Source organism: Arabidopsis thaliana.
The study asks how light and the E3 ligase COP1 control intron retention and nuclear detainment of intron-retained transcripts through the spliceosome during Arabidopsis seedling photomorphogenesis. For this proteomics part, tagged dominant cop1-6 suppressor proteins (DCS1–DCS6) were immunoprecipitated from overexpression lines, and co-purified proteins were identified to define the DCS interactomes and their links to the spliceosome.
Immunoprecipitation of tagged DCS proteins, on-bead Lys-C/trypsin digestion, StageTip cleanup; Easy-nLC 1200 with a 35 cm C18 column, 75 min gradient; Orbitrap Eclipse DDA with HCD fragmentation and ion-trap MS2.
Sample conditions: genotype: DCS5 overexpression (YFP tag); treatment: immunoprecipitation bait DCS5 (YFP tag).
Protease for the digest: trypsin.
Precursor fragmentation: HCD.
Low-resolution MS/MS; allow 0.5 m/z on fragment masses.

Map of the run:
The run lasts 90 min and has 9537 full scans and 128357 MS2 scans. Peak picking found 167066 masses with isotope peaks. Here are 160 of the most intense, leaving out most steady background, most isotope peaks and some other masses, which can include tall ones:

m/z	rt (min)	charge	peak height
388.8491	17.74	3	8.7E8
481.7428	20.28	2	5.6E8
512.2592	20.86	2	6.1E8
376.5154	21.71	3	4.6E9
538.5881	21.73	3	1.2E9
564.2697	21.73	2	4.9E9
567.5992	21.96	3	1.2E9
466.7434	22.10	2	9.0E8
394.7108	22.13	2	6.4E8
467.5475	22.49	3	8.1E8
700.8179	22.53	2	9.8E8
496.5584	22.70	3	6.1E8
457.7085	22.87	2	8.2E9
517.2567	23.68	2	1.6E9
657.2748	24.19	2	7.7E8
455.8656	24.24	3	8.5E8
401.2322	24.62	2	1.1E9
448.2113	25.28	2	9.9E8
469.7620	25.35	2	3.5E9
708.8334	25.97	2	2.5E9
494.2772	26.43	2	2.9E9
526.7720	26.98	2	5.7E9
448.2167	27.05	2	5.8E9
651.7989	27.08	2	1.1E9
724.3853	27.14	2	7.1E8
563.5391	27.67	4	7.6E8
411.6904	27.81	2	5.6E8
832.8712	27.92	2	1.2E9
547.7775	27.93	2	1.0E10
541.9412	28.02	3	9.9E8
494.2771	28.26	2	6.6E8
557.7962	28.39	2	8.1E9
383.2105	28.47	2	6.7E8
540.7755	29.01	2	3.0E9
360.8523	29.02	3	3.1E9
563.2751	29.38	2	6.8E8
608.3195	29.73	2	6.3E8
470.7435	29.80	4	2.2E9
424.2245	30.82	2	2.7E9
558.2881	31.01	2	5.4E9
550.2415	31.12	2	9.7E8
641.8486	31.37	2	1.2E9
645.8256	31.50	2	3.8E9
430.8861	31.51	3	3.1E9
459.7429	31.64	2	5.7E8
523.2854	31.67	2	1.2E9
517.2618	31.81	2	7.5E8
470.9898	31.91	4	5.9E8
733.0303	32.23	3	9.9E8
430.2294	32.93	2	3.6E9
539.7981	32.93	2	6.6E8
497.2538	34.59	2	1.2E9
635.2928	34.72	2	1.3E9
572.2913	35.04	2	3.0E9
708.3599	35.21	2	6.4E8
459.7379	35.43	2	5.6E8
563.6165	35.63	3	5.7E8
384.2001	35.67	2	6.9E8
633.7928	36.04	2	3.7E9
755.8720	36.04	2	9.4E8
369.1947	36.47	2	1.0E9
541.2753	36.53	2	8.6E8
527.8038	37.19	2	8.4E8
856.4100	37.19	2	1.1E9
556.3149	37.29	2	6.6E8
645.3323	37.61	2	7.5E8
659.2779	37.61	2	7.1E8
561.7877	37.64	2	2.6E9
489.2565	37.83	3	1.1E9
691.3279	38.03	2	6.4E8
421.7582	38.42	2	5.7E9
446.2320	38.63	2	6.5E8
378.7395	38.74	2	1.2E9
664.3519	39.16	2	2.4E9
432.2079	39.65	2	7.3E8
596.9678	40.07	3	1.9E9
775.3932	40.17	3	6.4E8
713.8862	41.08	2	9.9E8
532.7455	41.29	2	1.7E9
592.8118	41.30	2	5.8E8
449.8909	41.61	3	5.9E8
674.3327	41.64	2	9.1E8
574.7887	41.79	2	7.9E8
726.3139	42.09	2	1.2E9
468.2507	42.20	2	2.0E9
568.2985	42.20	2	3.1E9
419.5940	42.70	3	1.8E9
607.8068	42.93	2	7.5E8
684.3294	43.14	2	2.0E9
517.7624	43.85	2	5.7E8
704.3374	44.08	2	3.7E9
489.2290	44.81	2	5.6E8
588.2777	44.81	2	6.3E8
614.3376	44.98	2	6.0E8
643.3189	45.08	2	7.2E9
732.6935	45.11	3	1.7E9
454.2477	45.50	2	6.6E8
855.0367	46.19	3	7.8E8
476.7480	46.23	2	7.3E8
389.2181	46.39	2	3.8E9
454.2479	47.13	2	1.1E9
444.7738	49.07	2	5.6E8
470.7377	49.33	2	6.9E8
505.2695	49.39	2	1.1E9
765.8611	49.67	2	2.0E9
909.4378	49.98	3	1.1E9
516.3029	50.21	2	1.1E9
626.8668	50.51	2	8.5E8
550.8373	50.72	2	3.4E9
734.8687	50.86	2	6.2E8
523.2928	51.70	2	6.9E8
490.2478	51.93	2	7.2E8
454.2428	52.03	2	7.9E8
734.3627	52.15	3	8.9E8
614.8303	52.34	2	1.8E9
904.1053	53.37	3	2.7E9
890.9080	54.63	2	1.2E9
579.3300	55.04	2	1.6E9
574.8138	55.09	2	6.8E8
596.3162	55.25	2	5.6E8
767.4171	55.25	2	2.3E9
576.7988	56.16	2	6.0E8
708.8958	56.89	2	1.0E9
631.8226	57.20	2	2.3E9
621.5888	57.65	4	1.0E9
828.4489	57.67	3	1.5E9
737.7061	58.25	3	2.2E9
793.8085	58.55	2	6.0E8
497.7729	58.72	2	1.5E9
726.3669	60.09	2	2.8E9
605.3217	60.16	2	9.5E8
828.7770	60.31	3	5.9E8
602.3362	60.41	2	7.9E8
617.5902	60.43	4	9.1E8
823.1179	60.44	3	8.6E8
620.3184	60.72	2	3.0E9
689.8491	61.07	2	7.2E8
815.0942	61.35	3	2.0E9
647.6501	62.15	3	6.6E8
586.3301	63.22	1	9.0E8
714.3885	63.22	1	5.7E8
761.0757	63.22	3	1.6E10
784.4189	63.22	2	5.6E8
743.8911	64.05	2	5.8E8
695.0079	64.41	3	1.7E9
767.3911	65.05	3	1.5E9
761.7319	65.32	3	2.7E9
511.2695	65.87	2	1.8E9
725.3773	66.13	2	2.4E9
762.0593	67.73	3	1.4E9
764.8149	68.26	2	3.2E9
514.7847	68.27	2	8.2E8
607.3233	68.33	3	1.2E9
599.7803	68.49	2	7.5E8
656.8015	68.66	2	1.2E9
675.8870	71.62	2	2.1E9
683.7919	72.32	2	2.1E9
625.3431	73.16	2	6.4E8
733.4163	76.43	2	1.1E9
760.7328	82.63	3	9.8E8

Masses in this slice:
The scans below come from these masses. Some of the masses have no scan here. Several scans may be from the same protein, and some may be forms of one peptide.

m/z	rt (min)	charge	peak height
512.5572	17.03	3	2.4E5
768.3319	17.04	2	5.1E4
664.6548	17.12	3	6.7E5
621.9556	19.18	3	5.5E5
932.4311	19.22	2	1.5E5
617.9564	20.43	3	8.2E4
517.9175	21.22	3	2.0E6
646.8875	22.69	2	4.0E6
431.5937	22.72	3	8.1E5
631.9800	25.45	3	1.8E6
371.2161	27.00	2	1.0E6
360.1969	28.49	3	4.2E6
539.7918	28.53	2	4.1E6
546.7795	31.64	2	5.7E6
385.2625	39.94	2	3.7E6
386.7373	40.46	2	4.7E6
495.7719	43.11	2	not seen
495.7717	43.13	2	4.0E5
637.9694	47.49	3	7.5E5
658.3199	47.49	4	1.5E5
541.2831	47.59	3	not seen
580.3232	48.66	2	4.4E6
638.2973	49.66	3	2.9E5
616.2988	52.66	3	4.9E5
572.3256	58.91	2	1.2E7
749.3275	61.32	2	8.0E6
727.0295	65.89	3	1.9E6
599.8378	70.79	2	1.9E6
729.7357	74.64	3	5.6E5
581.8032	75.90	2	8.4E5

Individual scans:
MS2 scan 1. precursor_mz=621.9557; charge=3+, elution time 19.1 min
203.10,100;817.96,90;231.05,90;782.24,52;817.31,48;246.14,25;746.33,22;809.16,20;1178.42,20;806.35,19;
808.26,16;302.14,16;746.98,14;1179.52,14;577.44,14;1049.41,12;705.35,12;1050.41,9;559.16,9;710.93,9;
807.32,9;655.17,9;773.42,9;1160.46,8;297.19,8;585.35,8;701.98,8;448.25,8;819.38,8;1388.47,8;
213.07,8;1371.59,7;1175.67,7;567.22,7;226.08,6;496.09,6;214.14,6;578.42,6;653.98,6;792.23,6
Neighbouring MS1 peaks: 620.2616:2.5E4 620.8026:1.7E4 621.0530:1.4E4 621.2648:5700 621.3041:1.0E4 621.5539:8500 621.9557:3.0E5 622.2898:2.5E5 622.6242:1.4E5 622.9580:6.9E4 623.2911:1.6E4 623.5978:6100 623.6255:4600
Proposed peptide: TEAAANKENETQESDVK, 0.99
Peak labels:
- 246.14: y2
- 448.25: y4
- 577.44: y5
- 705.35: y6
- 806.35: y7
- 1049.41: y9
- 1178.42: y10
- 653.98: y11²⁺
- 710.93: y12²⁺
- 746.33: y13²⁺
- 782.24: y14²⁺
- 817.31: y15²⁺
- 231.05: b2
- 302.14: b3
- 559.16: y5-H2O
- 1160.46: y10-H2O
- 701.98: y12-H2O²⁺
- 808.26: y15-H2O²⁺
- 213.07: b2-H2O
- 203.10: a2
- 578.42: y5 M+1
- 807.32: y7 M+1
- 1050.41: y9 M+1
- 1179.52: y10 M+1

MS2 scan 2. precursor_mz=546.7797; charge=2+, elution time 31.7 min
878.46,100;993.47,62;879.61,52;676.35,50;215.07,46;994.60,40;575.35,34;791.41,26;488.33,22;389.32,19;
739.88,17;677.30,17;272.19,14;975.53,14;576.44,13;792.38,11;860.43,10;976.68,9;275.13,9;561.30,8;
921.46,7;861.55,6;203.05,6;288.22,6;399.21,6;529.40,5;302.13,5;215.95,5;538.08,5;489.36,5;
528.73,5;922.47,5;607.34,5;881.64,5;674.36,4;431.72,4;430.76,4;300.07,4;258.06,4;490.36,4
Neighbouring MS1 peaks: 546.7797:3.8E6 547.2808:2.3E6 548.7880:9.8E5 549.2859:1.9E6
Proposed peptide: VDSDTSVTIR, 0.99
Peak labels:
- 288.22: y2
- 389.32: y3
- 488.33: y4
- 575.35: y5
- 676.35: y6
- 791.41: y7
- 878.46: y8
- 993.47: y9
- 215.07: b2
- 302.13: b3
- 860.43: y8-H2O
- 430.76: y8-H2O²⁺
- 975.53: y9-H2O
- 399.21: b4-H2O
- 489.36: y4 M+1
- 576.44: y5 M+1
- 677.30: y6 M+1
- 792.38: y7 M+1
- 861.55: y8-H2O M+1
- 879.61: y8 M+1
- 976.68: y9-H2O M+1
- 994.60: y9 M+1

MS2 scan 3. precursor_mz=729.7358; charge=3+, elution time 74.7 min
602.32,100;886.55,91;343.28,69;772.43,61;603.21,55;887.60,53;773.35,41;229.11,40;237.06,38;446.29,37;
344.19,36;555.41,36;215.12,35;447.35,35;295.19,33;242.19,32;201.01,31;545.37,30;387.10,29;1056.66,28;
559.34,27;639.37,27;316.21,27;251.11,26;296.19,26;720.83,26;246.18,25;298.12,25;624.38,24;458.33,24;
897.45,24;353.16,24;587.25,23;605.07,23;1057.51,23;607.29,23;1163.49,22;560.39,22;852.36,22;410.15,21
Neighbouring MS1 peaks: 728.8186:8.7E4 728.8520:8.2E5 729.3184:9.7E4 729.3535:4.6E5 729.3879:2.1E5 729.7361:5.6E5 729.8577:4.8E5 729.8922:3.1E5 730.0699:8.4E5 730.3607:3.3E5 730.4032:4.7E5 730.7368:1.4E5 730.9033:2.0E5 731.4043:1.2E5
Proposed peptide: AAVTPAFAPAYAGINGLGVSLAR, 0.90
Peak labels:
- 246.18: y2
- 446.29: y4
- 545.37: y5
- 602.32: y6
- 772.43: y8
- 387.10: y8²⁺
- 886.55: y9
- 1056.66: y11
- 242.19: b3
- 343.28: b4
- 897.45: b10
- 887.60: y9 M+1
- 1057.51: y11 M+1

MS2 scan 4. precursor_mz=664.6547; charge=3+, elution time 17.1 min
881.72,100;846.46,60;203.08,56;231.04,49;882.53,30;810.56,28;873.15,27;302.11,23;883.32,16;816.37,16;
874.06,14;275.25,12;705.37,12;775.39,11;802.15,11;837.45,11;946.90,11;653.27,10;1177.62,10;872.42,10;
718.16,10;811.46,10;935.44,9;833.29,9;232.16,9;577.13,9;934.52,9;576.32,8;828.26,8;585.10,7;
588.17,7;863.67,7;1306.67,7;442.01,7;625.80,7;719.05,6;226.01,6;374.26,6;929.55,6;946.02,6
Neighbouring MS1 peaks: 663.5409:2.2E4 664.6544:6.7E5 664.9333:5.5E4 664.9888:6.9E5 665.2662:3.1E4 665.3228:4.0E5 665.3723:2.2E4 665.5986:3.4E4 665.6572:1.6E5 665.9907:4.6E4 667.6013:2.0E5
Compared with scan 1, this peptide measures about 128.10 Da heavier. The peaks in common include that scan's b2 and b3. Shifted by that mass: scan 1's y2 to 374.26 (y3 here), y4 to 576.32 (y5 here), y5 to 705.37 (y6 here), y6 to 833.29 (y7 here), y7 to 934.52 (y8 here).
Proposed peptide: TEAAANKENETQESDVKK, 0.99
Peak labels:
- 275.25: y2
- 374.26: y3
- 576.32: y5
- 705.37: y6
- 833.29: y7
- 934.52: y8
- 1177.62: y10
- 1306.67: y11
- 718.16: y12²⁺
- 810.56: y14²⁺
- 881.72: y16²⁺
- 588.17: y16³⁺
- 946.02: y17²⁺
- 231.04: b2
- 302.11: b3
- 929.55: b9
- 816.37: y7-NH3
- 872.42: y16-H2O²⁺
- 203.08: a2

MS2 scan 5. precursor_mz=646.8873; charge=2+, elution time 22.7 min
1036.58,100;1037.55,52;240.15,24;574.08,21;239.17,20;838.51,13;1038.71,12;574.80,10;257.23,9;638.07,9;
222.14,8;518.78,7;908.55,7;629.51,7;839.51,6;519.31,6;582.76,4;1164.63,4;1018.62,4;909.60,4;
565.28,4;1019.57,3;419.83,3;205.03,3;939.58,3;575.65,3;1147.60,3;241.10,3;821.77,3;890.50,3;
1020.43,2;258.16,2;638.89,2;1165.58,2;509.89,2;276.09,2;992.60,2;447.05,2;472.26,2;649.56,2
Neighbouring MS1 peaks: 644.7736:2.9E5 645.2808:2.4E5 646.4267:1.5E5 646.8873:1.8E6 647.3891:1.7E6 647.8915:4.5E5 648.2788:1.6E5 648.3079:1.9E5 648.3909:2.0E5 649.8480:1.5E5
Proposed peptide: KQPTPLRPVEK, 0.99
Peak labels:
- 276.09: y2
- 472.26: y4
- 838.51: y7
- 419.83: y7²⁺
- 939.58: y8
- 1036.58: y9
- 518.78: y9²⁺
- 1164.63: y10
- 582.76: y10²⁺
- 257.23: b2
- 1018.62: y9-H2O
- 1147.60: y10-NH3
- 239.17: b2-H2O
- 240.15: b2-NH3
- 890.50: a8
- 574.08: b10²⁺ or y10-H2O²⁺
- 638.07: precursor-H2O²⁺
- 839.51: y7 M+1
- 1037.55: y9 M+1
- 1165.58: y10 M+1

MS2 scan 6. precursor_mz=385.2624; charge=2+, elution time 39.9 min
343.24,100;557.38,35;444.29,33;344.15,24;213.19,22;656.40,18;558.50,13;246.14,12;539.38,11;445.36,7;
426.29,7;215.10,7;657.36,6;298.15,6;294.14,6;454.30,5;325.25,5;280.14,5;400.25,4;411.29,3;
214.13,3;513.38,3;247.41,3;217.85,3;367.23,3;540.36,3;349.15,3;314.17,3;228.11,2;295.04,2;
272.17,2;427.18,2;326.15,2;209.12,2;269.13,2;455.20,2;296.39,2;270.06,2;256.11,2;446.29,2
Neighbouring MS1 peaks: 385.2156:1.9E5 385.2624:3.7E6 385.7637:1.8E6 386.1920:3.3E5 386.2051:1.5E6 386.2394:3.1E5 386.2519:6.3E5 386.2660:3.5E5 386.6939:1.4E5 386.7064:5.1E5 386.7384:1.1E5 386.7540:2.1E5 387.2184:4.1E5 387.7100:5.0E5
Proposed peptide: LVITPVK, 0.99
Peak labels:
- 246.14: y2
- 343.24: y3
- 444.29: y4
- 557.38: y5
- 656.40: y6
- 213.19: b2
- 325.25: y3-H2O
- 426.29: y4-H2O
- 539.38: y5-H2O
- 427.18: y4-H2O M+1
- 445.36: y4 M+1
- 558.50: y5 M+1
- 657.36: y6 M+1

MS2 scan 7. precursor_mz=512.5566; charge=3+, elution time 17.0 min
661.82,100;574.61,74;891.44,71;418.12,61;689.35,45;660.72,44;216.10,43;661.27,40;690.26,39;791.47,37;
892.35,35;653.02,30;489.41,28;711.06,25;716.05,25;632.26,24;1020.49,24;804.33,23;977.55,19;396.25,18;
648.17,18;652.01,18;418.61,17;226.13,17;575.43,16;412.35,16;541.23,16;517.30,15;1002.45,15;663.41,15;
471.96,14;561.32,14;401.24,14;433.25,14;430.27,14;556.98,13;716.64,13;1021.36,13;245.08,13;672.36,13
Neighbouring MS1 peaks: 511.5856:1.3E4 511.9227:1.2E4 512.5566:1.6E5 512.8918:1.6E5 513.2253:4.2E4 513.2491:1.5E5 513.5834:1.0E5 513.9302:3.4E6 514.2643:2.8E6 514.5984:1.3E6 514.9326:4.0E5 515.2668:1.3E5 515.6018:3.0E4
Proposed peptide: SQGDKESDDGVNER, 0.99
Peak labels:
- 418.12: y3
- 517.30: y4
- 689.35: y6
- 804.33: y7
- 891.44: y8
- 1020.49: y9
- 574.61: y10²⁺
- 632.26: y11²⁺
- 660.72: y12²⁺
- 216.10: b2
- 401.24: y3-NH3
- 652.01: y12-H2O²⁺
- 716.05: y13-H2O²⁺
- 245.08: a3
- 672.36: y6-NH3 or b13-H2O²⁺
- 1002.45: y9-H2O or b10-NH3
- 892.35: y8 M+1
- 1021.36: y9 M+1

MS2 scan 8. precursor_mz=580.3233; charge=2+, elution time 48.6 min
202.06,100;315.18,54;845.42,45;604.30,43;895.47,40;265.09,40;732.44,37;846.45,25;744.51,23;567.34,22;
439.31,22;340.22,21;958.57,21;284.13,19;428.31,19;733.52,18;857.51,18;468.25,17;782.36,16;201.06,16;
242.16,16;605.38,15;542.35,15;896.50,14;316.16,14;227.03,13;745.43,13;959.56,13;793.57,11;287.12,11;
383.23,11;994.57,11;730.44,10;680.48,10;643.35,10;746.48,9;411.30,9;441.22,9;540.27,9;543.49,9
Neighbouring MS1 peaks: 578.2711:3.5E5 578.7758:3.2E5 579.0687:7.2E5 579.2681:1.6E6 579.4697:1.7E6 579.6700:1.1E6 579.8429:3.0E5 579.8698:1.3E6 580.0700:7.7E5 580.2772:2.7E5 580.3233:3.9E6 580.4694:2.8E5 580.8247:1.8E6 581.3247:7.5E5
Proposed peptide: SNILKPEIVM(ox), 0.99
Peak labels:
- 265.09: y2
- 604.30: y5
- 732.44: y6
- 845.42: y7
- 958.57: y8
- 202.06: b2
- 315.18: b3
- 428.31: b4
- 782.36: b7
- 895.47: b8
- 994.57: b9
- 411.30: b4-NH3
- 287.12: a3
- 605.38: y5 M+1
- 733.52: y6 M+1
- 846.45: y7 M+1
- 896.50: b8 M+1
- 959.56: y8 M+1

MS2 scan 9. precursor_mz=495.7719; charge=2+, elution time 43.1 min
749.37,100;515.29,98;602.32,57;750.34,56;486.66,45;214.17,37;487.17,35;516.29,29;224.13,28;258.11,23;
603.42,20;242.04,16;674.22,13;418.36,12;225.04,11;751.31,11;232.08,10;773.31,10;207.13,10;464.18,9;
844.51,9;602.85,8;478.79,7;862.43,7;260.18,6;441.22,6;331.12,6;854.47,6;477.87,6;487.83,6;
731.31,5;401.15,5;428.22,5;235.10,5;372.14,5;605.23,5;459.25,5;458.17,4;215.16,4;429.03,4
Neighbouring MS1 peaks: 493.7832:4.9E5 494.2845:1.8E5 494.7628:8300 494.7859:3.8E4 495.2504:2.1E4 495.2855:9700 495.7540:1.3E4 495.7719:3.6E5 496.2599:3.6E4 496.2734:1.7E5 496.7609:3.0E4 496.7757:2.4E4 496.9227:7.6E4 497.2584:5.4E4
Proposed peptide: QLFSPSVGR, 0.99
Peak labels:
- 232.08: y2
- 331.12: y3
- 418.36: y4
- 515.29: y5
- 258.11: y5²⁺
- 602.32: y6
- 749.37: y7
- 862.43: y8
- 242.04: b2
- 401.15: y4-NH3
- 731.31: y7-H2O
- 844.51: y8-H2O
- 224.13: b2-H2O
- 372.14: b3-NH3
- 458.17: b4-H2O
- 459.25: b4-NH3
- 214.17: a2
- 486.66: precursor-H2O²⁺
- 516.29: y5 M+1
- 750.34: y7 M+1

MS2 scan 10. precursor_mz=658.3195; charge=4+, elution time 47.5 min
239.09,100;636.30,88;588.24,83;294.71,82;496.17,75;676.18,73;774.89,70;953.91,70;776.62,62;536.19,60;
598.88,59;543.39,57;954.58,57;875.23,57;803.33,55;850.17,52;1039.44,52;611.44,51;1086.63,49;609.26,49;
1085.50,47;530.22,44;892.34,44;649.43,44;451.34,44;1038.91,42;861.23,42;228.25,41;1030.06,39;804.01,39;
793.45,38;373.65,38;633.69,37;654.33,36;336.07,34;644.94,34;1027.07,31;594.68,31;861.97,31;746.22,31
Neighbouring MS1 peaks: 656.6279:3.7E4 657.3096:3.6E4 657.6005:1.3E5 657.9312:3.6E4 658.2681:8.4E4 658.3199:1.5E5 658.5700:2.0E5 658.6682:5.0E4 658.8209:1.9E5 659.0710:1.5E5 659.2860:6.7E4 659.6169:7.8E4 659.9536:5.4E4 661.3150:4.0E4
Proposed peptide: THDSIGLGEDGPTHQPIEHLSSFR, 0.99
Peak labels:
- 496.17: y4
- 609.26: y5
- 746.22: y6
- 875.23: y7
- 1085.50: y9
- 774.89: y13²⁺
- 803.33: y14²⁺
- 861.23: y15²⁺
- 953.91: y17²⁺
- 1039.44: y19²⁺
- 239.09: b2
- 336.07: b3-H2O
- 892.34: b9-H2O
- 536.19: b5-H2O or y14³⁺

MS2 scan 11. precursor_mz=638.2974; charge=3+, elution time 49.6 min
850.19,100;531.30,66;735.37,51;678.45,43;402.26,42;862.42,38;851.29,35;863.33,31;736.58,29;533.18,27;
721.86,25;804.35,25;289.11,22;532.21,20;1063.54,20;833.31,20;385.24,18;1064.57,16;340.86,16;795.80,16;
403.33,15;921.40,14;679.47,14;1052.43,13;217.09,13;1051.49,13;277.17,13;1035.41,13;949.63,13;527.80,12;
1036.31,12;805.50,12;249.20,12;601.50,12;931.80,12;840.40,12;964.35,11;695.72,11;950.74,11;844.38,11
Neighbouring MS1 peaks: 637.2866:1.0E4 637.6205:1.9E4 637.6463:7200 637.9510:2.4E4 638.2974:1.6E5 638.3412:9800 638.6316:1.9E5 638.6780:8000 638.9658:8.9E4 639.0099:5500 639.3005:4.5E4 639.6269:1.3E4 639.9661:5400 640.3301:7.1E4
Proposed peptide: SELRDFNSNN(deam)GFELNR, 0.98
Peak labels:
- 289.11: y2
- 402.26: y3
- 531.30: y4
- 678.45: y5
- 735.37: y6
- 964.35: y8
- 1051.49: y9
- 217.09: b2
- 862.42: b7
- 1063.54: b9
- 385.24: y3-NH3
- 844.38: b7-H2O
- 804.35: b14-NH3²⁺ or b14-H2O²⁺
- 403.33: y3 M+1
- 679.47: y5 M+1
- 1064.57: b9 M+1

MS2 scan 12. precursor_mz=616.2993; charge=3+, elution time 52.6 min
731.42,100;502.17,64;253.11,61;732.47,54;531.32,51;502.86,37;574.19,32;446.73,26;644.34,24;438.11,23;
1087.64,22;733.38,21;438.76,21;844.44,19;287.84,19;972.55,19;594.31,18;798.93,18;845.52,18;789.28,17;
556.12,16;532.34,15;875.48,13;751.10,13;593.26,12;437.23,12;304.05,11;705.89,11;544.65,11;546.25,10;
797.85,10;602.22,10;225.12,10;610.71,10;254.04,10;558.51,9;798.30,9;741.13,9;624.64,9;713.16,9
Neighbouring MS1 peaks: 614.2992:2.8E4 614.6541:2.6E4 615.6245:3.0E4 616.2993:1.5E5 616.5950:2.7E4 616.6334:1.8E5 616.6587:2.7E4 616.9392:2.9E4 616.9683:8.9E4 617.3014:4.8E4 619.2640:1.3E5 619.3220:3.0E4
Proposed peptide: HDPSHWDQISLGGLER, 0.99
Peak labels:
- 304.05: y2
- 531.32: y5
- 644.34: y6
- 731.42: y7
- 844.44: y8
- 972.55: y9
- 1087.64: y10
- 544.65: y10²⁺
- 705.89: y12²⁺
- 797.85: y14²⁺
- 253.11: b2
- 437.23: b4
- 574.19: b5
- 287.84: b5²⁺
- 875.48: b7
- 438.11: b7²⁺
- 502.17: b8²⁺
- 602.22: b10²⁺
- 593.26: b10-H2O²⁺
- 225.12: a2
- 546.25: a5
- 558.51: b15³⁺ or b9²⁺
- 610.71: precursor-H2O³⁺
- 532.34: y5 M+1
- 732.47: y7 M+1

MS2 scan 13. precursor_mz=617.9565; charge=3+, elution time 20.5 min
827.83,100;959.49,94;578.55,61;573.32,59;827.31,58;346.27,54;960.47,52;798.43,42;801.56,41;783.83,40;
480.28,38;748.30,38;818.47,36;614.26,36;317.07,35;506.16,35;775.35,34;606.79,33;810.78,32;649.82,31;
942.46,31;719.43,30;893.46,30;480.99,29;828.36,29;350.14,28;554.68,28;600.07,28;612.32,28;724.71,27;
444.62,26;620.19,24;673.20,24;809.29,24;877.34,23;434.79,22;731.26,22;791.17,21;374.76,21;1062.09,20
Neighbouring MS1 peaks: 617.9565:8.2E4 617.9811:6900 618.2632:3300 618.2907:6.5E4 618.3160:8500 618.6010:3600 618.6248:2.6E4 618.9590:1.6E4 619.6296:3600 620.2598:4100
Proposed peptide: TPSGPNHTTPNQNTETR, 0.99
Peak labels:
- 506.16: y4
- 620.19: y5
- 748.30: y6
- 374.76: y6²⁺
- 959.49: y8
- 480.28: y8²⁺
- 649.82: y11²⁺
- 783.83: y14²⁺
- 827.83: y15²⁺
- 346.27: b7²⁺
- 893.46: b9
- 724.71: b14²⁺
- 731.26: y6-NH3
- 673.20: b7-H2O
- 612.32: precursor-H2O³⁺
- 960.47: y8 M+1

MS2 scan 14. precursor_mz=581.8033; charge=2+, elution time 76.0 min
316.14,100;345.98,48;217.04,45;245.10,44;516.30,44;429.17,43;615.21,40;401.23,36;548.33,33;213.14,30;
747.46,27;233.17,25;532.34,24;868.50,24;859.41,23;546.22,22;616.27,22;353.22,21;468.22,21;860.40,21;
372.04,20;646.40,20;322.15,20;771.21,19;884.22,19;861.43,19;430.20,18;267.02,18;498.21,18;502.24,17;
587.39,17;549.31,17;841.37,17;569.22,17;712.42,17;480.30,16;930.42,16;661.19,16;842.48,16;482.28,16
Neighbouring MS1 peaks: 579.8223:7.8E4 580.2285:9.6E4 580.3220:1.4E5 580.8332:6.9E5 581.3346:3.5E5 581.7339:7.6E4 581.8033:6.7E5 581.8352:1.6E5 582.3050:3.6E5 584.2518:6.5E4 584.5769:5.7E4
Proposed peptide: TDELGVPFAIT, 0.99
Peak labels:
- 233.17: y2
- 548.33: y5
- 217.04: b2
- 345.98: b3
- 516.30: b5
- 615.21: b6
- 712.42: b7
- 859.41: b8
- 930.42: b9
- 498.21: b5-H2O
- 841.37: b8-H2O

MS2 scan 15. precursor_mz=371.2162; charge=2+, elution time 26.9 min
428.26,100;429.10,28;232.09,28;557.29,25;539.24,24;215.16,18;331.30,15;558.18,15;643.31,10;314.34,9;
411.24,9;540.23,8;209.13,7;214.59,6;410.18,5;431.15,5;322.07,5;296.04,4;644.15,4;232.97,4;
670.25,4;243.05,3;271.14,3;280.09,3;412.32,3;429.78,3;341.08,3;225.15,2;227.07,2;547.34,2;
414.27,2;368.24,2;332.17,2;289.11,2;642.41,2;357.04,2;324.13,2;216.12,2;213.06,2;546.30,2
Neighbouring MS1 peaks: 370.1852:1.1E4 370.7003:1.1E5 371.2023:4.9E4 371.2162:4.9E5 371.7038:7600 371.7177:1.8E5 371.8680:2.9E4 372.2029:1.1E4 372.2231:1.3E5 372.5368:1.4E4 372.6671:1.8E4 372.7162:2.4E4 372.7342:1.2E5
Proposed peptide: ALEPVGR, 0.99
Peak labels:
- 232.09: y2
- 331.30: y3
- 428.26: y4
- 214.59: y4²⁺
- 557.29: y5
- 411.24: b4
- 539.24: y5-H2O
- 412.32: b4 M+1
- 429.10: y4 M+1

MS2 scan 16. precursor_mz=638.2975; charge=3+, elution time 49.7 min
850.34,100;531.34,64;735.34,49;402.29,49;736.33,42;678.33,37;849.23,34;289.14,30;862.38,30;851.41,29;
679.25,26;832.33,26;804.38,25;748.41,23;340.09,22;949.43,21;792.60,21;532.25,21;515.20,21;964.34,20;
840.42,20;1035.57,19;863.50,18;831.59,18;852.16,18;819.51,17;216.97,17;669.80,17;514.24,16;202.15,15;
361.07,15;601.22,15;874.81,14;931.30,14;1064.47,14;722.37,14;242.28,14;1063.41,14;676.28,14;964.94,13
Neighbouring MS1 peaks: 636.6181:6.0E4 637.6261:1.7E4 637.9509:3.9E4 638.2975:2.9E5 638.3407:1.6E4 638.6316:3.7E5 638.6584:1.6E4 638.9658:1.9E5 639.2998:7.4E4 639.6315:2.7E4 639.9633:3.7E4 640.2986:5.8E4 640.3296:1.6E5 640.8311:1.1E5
The same precursor as scan 11 and at about the same time. Recurring here: scan 11's b7, b9, y2, y3, y4, y5, y6 and y8.
Proposed peptide: SELRDFNSNN(deam)GFELNR, 0.95
Peak labels:
- 289.14: y2
- 402.29: y3
- 531.34: y4
- 678.33: y5
- 735.34: y6
- 850.34: y7
- 964.34: y8
- 792.60: y13²⁺
- 849.23: y14²⁺
- 216.97: b2
- 601.22: b5
- 748.41: b6
- 862.38: b7
- 949.43: b8
- 1063.41: b9
- 514.24: y4-NH3
- 832.33: y7-H2O
- 851.41: y7 M+1
- 863.50: b7 M+1

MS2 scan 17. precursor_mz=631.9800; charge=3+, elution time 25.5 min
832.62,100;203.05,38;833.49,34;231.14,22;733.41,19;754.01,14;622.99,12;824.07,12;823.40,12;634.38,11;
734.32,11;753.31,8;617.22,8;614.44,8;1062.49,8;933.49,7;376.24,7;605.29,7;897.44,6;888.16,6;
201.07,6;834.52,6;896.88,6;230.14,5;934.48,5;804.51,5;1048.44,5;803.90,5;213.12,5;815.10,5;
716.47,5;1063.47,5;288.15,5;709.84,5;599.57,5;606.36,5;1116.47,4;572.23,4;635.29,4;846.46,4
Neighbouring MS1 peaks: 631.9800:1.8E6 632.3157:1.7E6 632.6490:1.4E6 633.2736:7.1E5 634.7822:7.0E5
Proposed peptide: TEGTSGEKEEIVEETKK, 0.99
Peak labels:
- 376.24: y3
- 634.38: y5
- 733.41: y6
- 846.46: y7
- 709.84: y12²⁺
- 753.31: y13²⁺
- 803.90: y14²⁺
- 832.62: y15²⁺
- 896.88: y16²⁺
- 231.14: b2
- 288.15: b3
- 1048.44: b10
- 716.47: y6-NH3
- 823.40: y15-H2O²⁺
- 213.12: b2-H2O
- 572.23: b11-H2O²⁺
- 203.05: a2
- 635.29: y5 M+1
- 734.32: y6 M+1

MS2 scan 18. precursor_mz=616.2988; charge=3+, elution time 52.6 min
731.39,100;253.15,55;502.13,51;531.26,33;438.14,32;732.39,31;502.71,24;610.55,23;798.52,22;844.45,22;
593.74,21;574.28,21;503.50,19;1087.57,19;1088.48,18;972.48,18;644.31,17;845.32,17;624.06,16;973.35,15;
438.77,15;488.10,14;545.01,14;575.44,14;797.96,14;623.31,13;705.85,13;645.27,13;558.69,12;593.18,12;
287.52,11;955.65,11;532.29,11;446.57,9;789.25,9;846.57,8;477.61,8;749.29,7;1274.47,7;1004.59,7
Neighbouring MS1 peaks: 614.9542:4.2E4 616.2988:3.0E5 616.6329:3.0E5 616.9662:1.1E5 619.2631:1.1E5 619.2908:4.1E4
Same precursor as scan 12 and at about the same time. The peaks in common include scan 12's y5, y6, y7, y8, y9, y10, y12²⁺ and y14²⁺.
Proposed peptide: HDPSHWDQISLGGLER, 0.99
Peak labels:
- 531.26: y5
- 644.31: y6
- 731.39: y7
- 844.45: y8
- 972.48: y9
- 1087.57: y10
- 705.85: y12²⁺
- 749.29: y13²⁺
- 797.96: y14²⁺
- 253.15: b2
- 574.28: b5
- 287.52: b5²⁺
- 438.14: b7²⁺
- 502.13: b8²⁺
- 558.69: b9²⁺
- 593.18: b10-H2O²⁺
- 610.55: precursor-H2O³⁺
- 532.29: y5 M+1
- 732.39: y7 M+1

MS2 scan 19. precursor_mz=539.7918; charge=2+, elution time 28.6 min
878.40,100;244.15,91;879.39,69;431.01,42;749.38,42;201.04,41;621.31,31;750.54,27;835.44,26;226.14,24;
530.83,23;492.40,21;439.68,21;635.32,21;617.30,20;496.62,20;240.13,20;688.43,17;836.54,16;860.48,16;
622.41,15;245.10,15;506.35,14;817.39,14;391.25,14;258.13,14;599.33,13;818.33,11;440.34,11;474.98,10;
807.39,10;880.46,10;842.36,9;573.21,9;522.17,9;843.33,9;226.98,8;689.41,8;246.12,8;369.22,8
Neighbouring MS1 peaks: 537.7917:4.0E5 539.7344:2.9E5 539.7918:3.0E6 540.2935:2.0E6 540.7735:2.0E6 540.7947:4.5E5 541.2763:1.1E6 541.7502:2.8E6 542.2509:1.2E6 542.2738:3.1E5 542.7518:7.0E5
Proposed peptide: SIEKETFPK, 0.99
Peak labels:
- 244.15: y2
- 391.25: y3
- 492.40: y4
- 621.31: y5
- 749.38: y6
- 878.40: y7
- 439.68: y7²⁺
- 201.04: b2
- 688.43: b6
- 835.44: b7
- 226.14: y2-H2O
- 860.48: y7-H2O
- 817.39: b7-H2O
- 807.39: a7
- 530.83: precursor-H2O²⁺
- 622.41: y5 M+1
- 689.41: b6 M+1
- 836.54: b7 M+1
- 879.39: y7 M+1

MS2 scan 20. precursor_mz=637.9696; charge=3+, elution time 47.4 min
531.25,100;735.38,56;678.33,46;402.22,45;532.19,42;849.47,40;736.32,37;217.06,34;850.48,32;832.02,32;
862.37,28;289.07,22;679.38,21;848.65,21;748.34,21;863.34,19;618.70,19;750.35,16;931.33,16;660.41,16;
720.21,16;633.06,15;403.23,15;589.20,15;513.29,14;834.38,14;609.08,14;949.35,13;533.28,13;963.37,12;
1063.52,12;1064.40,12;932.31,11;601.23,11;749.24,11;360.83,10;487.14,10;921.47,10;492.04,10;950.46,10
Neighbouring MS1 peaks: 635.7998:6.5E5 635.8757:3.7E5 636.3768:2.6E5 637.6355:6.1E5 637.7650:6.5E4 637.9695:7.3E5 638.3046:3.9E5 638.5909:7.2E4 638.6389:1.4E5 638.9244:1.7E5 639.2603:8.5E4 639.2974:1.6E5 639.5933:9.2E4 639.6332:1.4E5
Against scan 11, this peptide measures about 0.98 Da lighter. The peaks in common include scan 11's b2, b7, b9, y2, y3, y4, y5 and y6.
Proposed peptide: SELRDFNSNNGFELNR, 0.99
Peak labels:
- 289.07: y2
- 402.22: y3
- 531.25: y4
- 678.33: y5
- 735.38: y6
- 849.47: y7
- 963.37: y8
- 848.65: y14²⁺
- 217.06: b2
- 601.23: b5
- 748.34: b6
- 862.37: b7
- 949.35: b8
- 1063.52: b9
- 589.20: b10²⁺
- 513.29: y4-H2O
- 660.41: y5-H2O
- 834.38: a7
- 403.23: y3 M+1
- 679.38: y5 M+1
- 749.24: b6 M+1
- 863.34: b7 M+1
- 950.46: b8 M+1

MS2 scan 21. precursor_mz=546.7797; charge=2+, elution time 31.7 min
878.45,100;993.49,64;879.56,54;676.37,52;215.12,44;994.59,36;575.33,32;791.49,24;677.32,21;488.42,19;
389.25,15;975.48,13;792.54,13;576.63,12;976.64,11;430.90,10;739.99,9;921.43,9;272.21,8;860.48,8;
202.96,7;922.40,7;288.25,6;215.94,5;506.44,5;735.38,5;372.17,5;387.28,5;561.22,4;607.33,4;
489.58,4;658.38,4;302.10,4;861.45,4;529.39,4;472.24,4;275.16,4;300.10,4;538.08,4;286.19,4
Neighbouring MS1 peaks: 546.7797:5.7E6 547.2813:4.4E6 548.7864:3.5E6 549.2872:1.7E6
The same precursor as scan 2 and at about the same time. Shared peaks include that scan's y2, y3, y4, y5, y6, y7, y8 and y9.
Proposed peptide: VDSDTSVTIR, 0.99
Peak labels:
- 288.25: y2
- 389.25: y3
- 488.42: y4
- 575.33: y5
- 676.37: y6
- 791.49: y7
- 878.45: y8
- 993.49: y9
- 215.12: b2
- 302.10: b3
- 372.17: y3-NH3
- 658.38: y6-H2O
- 387.28: y7-H2O²⁺
- 860.48: y8-H2O
- 430.90: y8-H2O²⁺
- 975.48: y9-H2O
- 489.58: y4 M+1
- 677.32: y6 M+1
- 792.54: y7 M+1
- 879.56: y8 M+1
- 994.59: y9 M+1

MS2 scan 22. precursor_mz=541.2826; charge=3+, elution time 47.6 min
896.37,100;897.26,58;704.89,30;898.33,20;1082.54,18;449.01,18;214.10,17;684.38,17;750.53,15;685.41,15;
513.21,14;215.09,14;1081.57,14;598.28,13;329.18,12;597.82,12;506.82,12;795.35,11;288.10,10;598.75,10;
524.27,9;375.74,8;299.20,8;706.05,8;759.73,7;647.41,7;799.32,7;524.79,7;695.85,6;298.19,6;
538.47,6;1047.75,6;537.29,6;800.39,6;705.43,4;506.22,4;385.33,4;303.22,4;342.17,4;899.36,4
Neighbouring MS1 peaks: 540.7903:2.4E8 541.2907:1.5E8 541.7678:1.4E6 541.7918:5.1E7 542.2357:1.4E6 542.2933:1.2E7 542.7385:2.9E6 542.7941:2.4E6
Proposed peptide: NVDVIGKPDFAYQR, 0.99
Peak labels:
- 303.22: y2
- 537.29: y4
- 684.38: y5
- 799.32: y6
- 896.37: y7
- 449.01: y7²⁺
- 1081.57: y9
- 597.82: y10²⁺
- 647.41: y11²⁺
- 704.89: y12²⁺
- 214.10: b2
- 329.18: b3
- 598.28: b6
- 695.85: y12-H2O²⁺
- 524.27: b5-NH3
- 897.26: y7 M+1

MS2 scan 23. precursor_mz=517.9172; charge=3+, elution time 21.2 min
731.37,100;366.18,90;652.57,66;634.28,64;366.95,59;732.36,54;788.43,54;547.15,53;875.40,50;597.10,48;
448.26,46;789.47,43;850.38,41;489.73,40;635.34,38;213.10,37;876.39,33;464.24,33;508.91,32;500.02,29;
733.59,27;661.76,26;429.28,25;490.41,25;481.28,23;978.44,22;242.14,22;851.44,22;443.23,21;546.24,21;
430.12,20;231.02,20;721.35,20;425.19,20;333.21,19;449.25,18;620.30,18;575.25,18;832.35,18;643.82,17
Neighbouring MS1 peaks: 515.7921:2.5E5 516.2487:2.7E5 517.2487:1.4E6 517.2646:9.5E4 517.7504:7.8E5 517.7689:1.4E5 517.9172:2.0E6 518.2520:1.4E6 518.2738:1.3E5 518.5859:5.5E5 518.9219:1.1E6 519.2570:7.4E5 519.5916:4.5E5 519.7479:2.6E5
Proposed peptide: ETETLKEEQSTEK, 0.99
Peak labels:
- 464.24: y4
- 721.35: y6
- 850.38: y7
- 978.44: y8
- 489.73: y8²⁺
- 597.10: y10²⁺
- 661.76: y11²⁺
- 231.02: b2
- 575.25: y5-NH3
- 832.35: y7-H2O
- 213.10: b2-H2O
- 443.23: b4-H2O
- 546.24: y9²⁺ or a5
- 851.44: y7 M+1

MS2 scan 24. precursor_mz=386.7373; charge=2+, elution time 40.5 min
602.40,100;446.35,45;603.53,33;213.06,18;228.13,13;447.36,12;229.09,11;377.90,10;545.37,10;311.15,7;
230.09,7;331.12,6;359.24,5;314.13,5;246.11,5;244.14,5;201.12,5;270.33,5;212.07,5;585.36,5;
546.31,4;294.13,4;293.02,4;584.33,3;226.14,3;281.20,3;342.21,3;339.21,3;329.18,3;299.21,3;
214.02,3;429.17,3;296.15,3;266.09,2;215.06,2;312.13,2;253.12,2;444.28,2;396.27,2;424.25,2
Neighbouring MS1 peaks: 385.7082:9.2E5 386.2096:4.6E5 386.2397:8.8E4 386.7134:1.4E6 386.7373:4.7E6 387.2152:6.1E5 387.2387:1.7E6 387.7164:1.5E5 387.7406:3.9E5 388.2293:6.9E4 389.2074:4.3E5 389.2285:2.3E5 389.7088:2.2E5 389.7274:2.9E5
Relative to scan 3, this peptide measures about 1414.73 Da lighter. Recurring here: that scan's y2, y4, y5 and y6.
Proposed peptide: GLGVSLAR, 0.99
Peak labels:
- 246.11: y2
- 359.24: y3
- 446.35: y4
- 545.37: y5
- 602.40: y6
- 228.13: b3
- 342.21: y3-NH3
- 584.33: y6-H2O
- 585.36: y6-NH3
- 396.27: b5-H2O
- 377.90: precursor-H2O²⁺
- 447.36: y4 M+1
- 546.31: y5 M+1
- 603.53: y6 M+1

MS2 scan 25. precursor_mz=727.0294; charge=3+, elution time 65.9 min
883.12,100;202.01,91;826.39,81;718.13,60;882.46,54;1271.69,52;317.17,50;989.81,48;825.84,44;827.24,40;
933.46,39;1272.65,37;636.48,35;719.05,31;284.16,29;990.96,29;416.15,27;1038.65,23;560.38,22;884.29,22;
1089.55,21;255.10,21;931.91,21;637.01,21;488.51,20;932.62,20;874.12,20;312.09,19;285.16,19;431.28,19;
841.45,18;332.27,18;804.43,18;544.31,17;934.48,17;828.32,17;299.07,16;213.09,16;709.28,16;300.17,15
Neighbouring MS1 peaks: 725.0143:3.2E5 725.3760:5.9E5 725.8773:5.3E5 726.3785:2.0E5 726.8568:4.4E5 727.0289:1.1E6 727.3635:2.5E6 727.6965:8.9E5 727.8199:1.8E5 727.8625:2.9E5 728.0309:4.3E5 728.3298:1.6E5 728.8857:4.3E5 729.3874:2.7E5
Proposed peptide: NSDVISEYPLKEMLEFHK, 0.99
Peak labels:
- 284.16: y2
- 431.28: y3
- 560.38: y4
- 804.43: y6
- 933.46: y7
- 1271.69: y10
- 636.48: y10²⁺
- 718.13: y11²⁺
- 826.39: y13²⁺
- 882.46: y14²⁺
- 931.91: y15²⁺
- 989.81: y16²⁺
- 202.01: b2
- 317.17: b3
- 416.15: b4
- 299.07: b3-H2O
- 934.48: y7 M+1
- 1272.65: y10 M+1

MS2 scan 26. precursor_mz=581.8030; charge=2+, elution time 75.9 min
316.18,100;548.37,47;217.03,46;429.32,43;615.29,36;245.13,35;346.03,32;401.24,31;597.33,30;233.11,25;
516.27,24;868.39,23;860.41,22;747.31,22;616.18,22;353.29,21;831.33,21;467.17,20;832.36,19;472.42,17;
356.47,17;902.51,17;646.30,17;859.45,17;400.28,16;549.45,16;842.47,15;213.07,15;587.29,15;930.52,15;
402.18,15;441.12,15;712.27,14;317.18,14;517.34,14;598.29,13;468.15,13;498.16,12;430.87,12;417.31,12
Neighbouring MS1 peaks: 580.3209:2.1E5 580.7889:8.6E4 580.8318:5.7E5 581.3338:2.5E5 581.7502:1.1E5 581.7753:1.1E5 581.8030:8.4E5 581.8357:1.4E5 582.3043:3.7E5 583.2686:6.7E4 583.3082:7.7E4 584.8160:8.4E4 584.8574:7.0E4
Same precursor as scan 14 and at about the same time. Recurring here: scan 14's b3, b5, b6, b7, b8, b9, y2 and y5.
Proposed peptide: TDELGVPFAIT, 0.99
Peak labels:
- 233.11: y2
- 548.37: y5
- 217.03: b2
- 346.03: b3
- 516.27: b5
- 615.29: b6
- 712.27: b7
- 859.45: b8
- 930.52: b9
- 441.12: b4-H2O
- 498.16: b5-H2O
- 597.33: b6-H2O
- 587.29: a6
- 549.45: y5 M+1
- 598.29: b6-H2O M+1

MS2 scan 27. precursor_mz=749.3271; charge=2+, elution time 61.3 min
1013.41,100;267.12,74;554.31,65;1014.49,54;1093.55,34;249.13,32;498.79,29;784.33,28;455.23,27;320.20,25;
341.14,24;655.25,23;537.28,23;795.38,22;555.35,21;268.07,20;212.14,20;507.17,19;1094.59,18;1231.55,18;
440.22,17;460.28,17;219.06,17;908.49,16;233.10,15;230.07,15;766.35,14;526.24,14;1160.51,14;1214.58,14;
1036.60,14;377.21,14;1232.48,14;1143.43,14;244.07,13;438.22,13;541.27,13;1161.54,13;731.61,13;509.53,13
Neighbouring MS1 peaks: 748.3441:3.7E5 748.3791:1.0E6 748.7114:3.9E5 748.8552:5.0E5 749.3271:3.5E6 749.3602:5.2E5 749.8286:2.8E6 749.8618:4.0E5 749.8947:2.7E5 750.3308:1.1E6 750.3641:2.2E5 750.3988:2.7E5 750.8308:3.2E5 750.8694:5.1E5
Proposed peptide: NPDQVTENDFAFT, 0.99
Peak labels:
- 267.12: y2
- 212.14: b2
- 455.23: b4
- 554.31: b5
- 655.25: b6
- 784.33: b7
- 1013.41: b9
- 1160.51: b10
- 1231.55: b11
- 249.13: y2-H2O
- 320.20: y3-H2O
- 438.22: b4-NH3
- 537.28: b5-NH3
- 766.35: b7-H2O
- 1143.43: b10-NH3
- 1214.58: b11-NH3
- 526.24: a5
- 555.35: b5 M+1
- 1014.49: b9 M+1
- 1161.54: b10 M+1
- 1232.48: b11 M+1

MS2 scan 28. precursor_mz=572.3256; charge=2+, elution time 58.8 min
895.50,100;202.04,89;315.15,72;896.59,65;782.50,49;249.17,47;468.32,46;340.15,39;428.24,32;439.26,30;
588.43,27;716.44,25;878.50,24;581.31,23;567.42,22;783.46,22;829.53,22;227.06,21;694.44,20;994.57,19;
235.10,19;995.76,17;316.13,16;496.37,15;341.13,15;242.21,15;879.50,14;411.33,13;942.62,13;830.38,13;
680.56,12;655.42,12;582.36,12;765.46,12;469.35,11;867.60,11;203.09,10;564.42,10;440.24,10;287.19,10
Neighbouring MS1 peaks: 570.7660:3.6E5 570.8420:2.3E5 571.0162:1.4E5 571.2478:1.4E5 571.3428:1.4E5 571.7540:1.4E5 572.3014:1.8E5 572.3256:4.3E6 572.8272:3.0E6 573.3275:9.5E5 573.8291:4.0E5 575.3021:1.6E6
Relative to scan 8, this peptide measures about 16.00 Da lighter. Recurring here: scan 8's b2, b3, b4, b7, b8 and b9. Shifted by that mass: scan 8's y2 to 249.17, y5 to 588.43, y6 to 716.44, y7 to 829.53, y8 to 942.62.
Proposed peptide: SNILKPEIVM, 0.99
Peak labels:
- 249.17: y2
- 588.43: y5
- 716.44: y6
- 829.53: y7
- 942.62: y8
- 202.04: b2
- 315.15: b3
- 428.24: b4
- 782.50: b7
- 895.50: b8
- 994.57: b9
- 411.33: b4-NH3
- 765.46: b7-NH3
- 878.50: b8-NH3
- 287.19: a3
- 783.46: b7 M+1
- 830.38: y7 M+1
- 879.50: b8-NH3 M+1
- 896.59: b8 M+1

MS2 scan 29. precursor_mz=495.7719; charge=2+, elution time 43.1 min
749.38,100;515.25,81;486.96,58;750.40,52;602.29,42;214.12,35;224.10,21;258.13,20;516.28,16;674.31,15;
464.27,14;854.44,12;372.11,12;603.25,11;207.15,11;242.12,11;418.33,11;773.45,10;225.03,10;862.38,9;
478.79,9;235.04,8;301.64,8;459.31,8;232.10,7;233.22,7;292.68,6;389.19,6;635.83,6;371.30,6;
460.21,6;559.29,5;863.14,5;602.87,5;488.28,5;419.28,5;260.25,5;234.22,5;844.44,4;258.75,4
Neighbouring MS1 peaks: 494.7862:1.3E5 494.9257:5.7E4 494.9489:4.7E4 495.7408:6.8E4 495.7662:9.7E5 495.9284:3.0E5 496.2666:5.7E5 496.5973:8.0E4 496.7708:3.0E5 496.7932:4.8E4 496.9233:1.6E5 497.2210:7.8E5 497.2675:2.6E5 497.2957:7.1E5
The same precursor as scan 9 and at about the same time. Shared peaks include scan 9's b2, y2, y4, y5, y5²⁺, y6, y7 and y8.
Proposed peptide: QLFSPSVGR, 0.99
Peak labels:
- 232.10: y2
- 418.33: y4
- 515.25: y5
- 258.13: y5²⁺
- 602.29: y6
- 301.64: y6²⁺
- 749.38: y7
- 862.38: y8
- 242.12: b2
- 389.19: b3
- 292.68: y6-H2O²⁺
- 844.44: y8-H2O
- 224.10: b2-H2O
- 371.30: b3-H2O
- 372.11: b3-NH3
- 459.31: b4-NH3
- 214.12: a2 or y2-H2O
- 486.96: precursor-H2O²⁺
- 516.28: y5 M+1
- 750.40: y7 M+1

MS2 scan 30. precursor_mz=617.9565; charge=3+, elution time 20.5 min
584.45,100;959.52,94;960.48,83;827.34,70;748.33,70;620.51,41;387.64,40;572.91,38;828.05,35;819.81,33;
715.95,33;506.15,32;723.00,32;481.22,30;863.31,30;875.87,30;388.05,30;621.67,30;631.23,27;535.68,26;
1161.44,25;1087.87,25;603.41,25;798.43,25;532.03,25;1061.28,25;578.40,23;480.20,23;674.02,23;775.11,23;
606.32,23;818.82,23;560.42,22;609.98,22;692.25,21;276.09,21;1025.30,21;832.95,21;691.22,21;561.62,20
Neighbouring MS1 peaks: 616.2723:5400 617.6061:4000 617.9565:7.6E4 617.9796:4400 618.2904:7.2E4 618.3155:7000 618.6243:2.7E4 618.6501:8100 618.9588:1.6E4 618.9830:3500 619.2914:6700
Same precursor as scan 13 and at about the same time. The peaks in common include that scan's y4, y5, y6, y8, y8²⁺ and y15²⁺.
Proposed peptide: TPSGPNHTTPNQNTETR, 0.99
Peak labels:
- 276.09: y2
- 506.15: y4
- 620.51: y5
- 748.33: y6
- 959.52: y8
- 480.20: y8²⁺
- 1161.44: y10
- 827.34: y15²⁺
- 875.87: y16²⁺
- 584.45: y16³⁺
- 691.22: b7
- 674.02: b13²⁺
- 387.64: b8-H2O²⁺

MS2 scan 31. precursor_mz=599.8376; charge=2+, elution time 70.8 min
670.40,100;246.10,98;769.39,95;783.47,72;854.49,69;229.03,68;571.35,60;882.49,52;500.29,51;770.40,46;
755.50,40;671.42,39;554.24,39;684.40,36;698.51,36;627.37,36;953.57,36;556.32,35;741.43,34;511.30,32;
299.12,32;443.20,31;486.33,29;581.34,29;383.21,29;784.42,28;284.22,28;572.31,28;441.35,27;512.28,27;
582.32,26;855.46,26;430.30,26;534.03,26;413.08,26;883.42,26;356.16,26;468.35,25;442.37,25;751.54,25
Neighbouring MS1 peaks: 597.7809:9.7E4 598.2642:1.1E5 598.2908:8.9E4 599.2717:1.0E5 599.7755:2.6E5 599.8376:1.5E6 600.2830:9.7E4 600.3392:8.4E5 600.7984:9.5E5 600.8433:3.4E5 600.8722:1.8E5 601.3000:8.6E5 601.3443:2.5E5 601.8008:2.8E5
Proposed peptide: AVGVDEVVLAIN, 0.99
Peak labels:
- 246.10: y2
- 430.30: y4
- 571.35: b6
- 670.40: b7
- 769.39: b8
- 882.49: b9
- 953.57: b10
- 511.30: y5-H2O
- 572.31: b6 M+1
- 671.42: b7 M+1
- 770.40: b8 M+1
- 883.42: b9 M+1

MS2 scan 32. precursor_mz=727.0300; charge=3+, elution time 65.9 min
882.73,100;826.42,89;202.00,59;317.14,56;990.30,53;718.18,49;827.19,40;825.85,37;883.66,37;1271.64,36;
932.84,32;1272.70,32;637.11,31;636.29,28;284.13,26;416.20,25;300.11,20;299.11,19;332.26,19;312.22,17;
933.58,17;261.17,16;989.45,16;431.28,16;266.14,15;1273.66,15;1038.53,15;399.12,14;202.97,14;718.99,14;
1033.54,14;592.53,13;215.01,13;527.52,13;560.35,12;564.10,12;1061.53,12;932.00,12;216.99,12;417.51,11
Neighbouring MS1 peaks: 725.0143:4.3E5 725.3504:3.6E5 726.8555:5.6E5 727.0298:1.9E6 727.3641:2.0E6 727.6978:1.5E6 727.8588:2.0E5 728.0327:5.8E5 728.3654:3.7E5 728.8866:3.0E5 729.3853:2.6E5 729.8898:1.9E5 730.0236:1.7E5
Same precursor as scan 25 and at about the same time. Recurring here: that scan's y4, y7, y10, y10²⁺, y11²⁺, y14²⁺, y15²⁺ and y16²⁺.
Proposed peptide: NSDVISEYPLKEMLEFHK, 0.99
Peak labels:
- 284.13: y2
- 431.28: y3
- 560.35: y4
- 933.58: y7
- 1061.53: y8
- 1271.64: y10
- 636.29: y10²⁺
- 718.18: y11²⁺
- 825.85: y13²⁺
- 882.73: y14²⁺
- 932.00: y15²⁺
- 989.45: y16²⁺
- 202.00: b2
- 317.14: b3
- 416.20: b4
- 266.14: y2-H2O
- 299.11: b3-H2O
- 300.11: b3-NH3
- 399.12: b4-NH3
- 1272.70: y10 M+1

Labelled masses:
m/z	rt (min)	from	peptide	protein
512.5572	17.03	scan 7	SQGDKESDDGVNER	Uncharacterized protein (A0A5S9XU78)
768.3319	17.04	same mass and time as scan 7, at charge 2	SQGDKESDDGVNER	Uncharacterized protein (A0A5S9XU78)
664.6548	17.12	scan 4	TEAAANKENETQESDVKK	MBD10
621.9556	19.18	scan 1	TEAAANKENETQESDVK	MBD10
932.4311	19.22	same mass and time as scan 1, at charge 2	TEAAANKENETQESDVK	MBD10
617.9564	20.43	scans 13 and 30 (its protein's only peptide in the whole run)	TPSGPNHTTPNQNTETR	At1g60995 (rests on one peptide)
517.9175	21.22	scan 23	ETETLKEEQSTEK	ndhM
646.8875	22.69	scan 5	KQPTPLRPVEK	ndhM
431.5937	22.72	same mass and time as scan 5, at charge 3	KQPTPLRPVEK	ndhM
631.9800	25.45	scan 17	TEGTSGEKEEIVEETKK	PCAP1
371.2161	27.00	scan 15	ALEPVGR	At2g23930
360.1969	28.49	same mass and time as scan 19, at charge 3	SIEKETFPK	CYT1
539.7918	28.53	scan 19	SIEKETFPK	CYT1
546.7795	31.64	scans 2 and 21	VDSDTSVTIR	At1g29880
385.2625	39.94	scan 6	LVITPVK	At1g29880
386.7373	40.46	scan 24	GLGVSLAR	GER3
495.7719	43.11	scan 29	QLFSPSVGR	MAG5
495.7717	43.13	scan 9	QLFSPSVGR	MAG5
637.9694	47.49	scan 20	SELRDFNSNNGFELNR	TON1A
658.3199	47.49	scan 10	THDSIGLGEDGPTHQPIEHLSSFR	TKL-2
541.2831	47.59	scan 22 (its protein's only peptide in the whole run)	NVDVIGKPDFAYQR	At3g24040 (Q6NKY9) (rests on one peptide)
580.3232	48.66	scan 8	SNILKPEIVM(ox)	CYT1
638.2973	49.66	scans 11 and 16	SELRDFNSNN(deam)GFELNR	TON1A
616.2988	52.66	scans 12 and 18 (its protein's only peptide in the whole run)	HDPSHWDQISLGGLER	SUS4 (rests on one peptide)
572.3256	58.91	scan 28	SNILKPEIVM	CYT1
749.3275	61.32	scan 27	NPDQVTENDFAFT	GER3
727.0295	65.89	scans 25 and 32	NSDVISEYPLKEMLEFHK	CYT1
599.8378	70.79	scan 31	AVGVDEVVLAIN	CYT1
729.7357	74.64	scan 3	AAVTPAFAPAYAGINGLGVSLAR	GER3
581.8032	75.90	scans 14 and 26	TDELGVPFAIT	At1g29880

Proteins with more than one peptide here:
- Scans 1 and 4: 2 peptides of Methyl-CpG-binding domain-containing protein 10 (MBD10, Q9XI36). These scans cover residues 328-345 of its 384 residues.
- Scans 2, 6, 14, 21 and 26: 3 peptides of Glycine--tRNA ligase, mitochondrial 1 (At1g29880, O23627). These scans cover residues 492-498 and 663-683 of its 729 residues.
- Scans 3, 24 and 27: 3 peptides of Germin-like protein subfamily 3 member 3 (GER3, P94072). These scans cover residues 43-55 and 69-91 of its 211 residues.
- Scans 5 and 23: 2 peptides of NAD(P)H-quinone oxidoreductase subunit M, chloroplastic (ndhM, Q2V2S7). These scans cover residues 48-60 and 63-73 of its 217 residues.
- Scans 8, 19, 25, 28, 31 and 32: 4 peptides of Mannose-1-phosphate guanylyltransferase 1 (CYT1, O22287). These scans cover residues 43-54, 109-126, 193-201 and 352-361 of its 361 residues.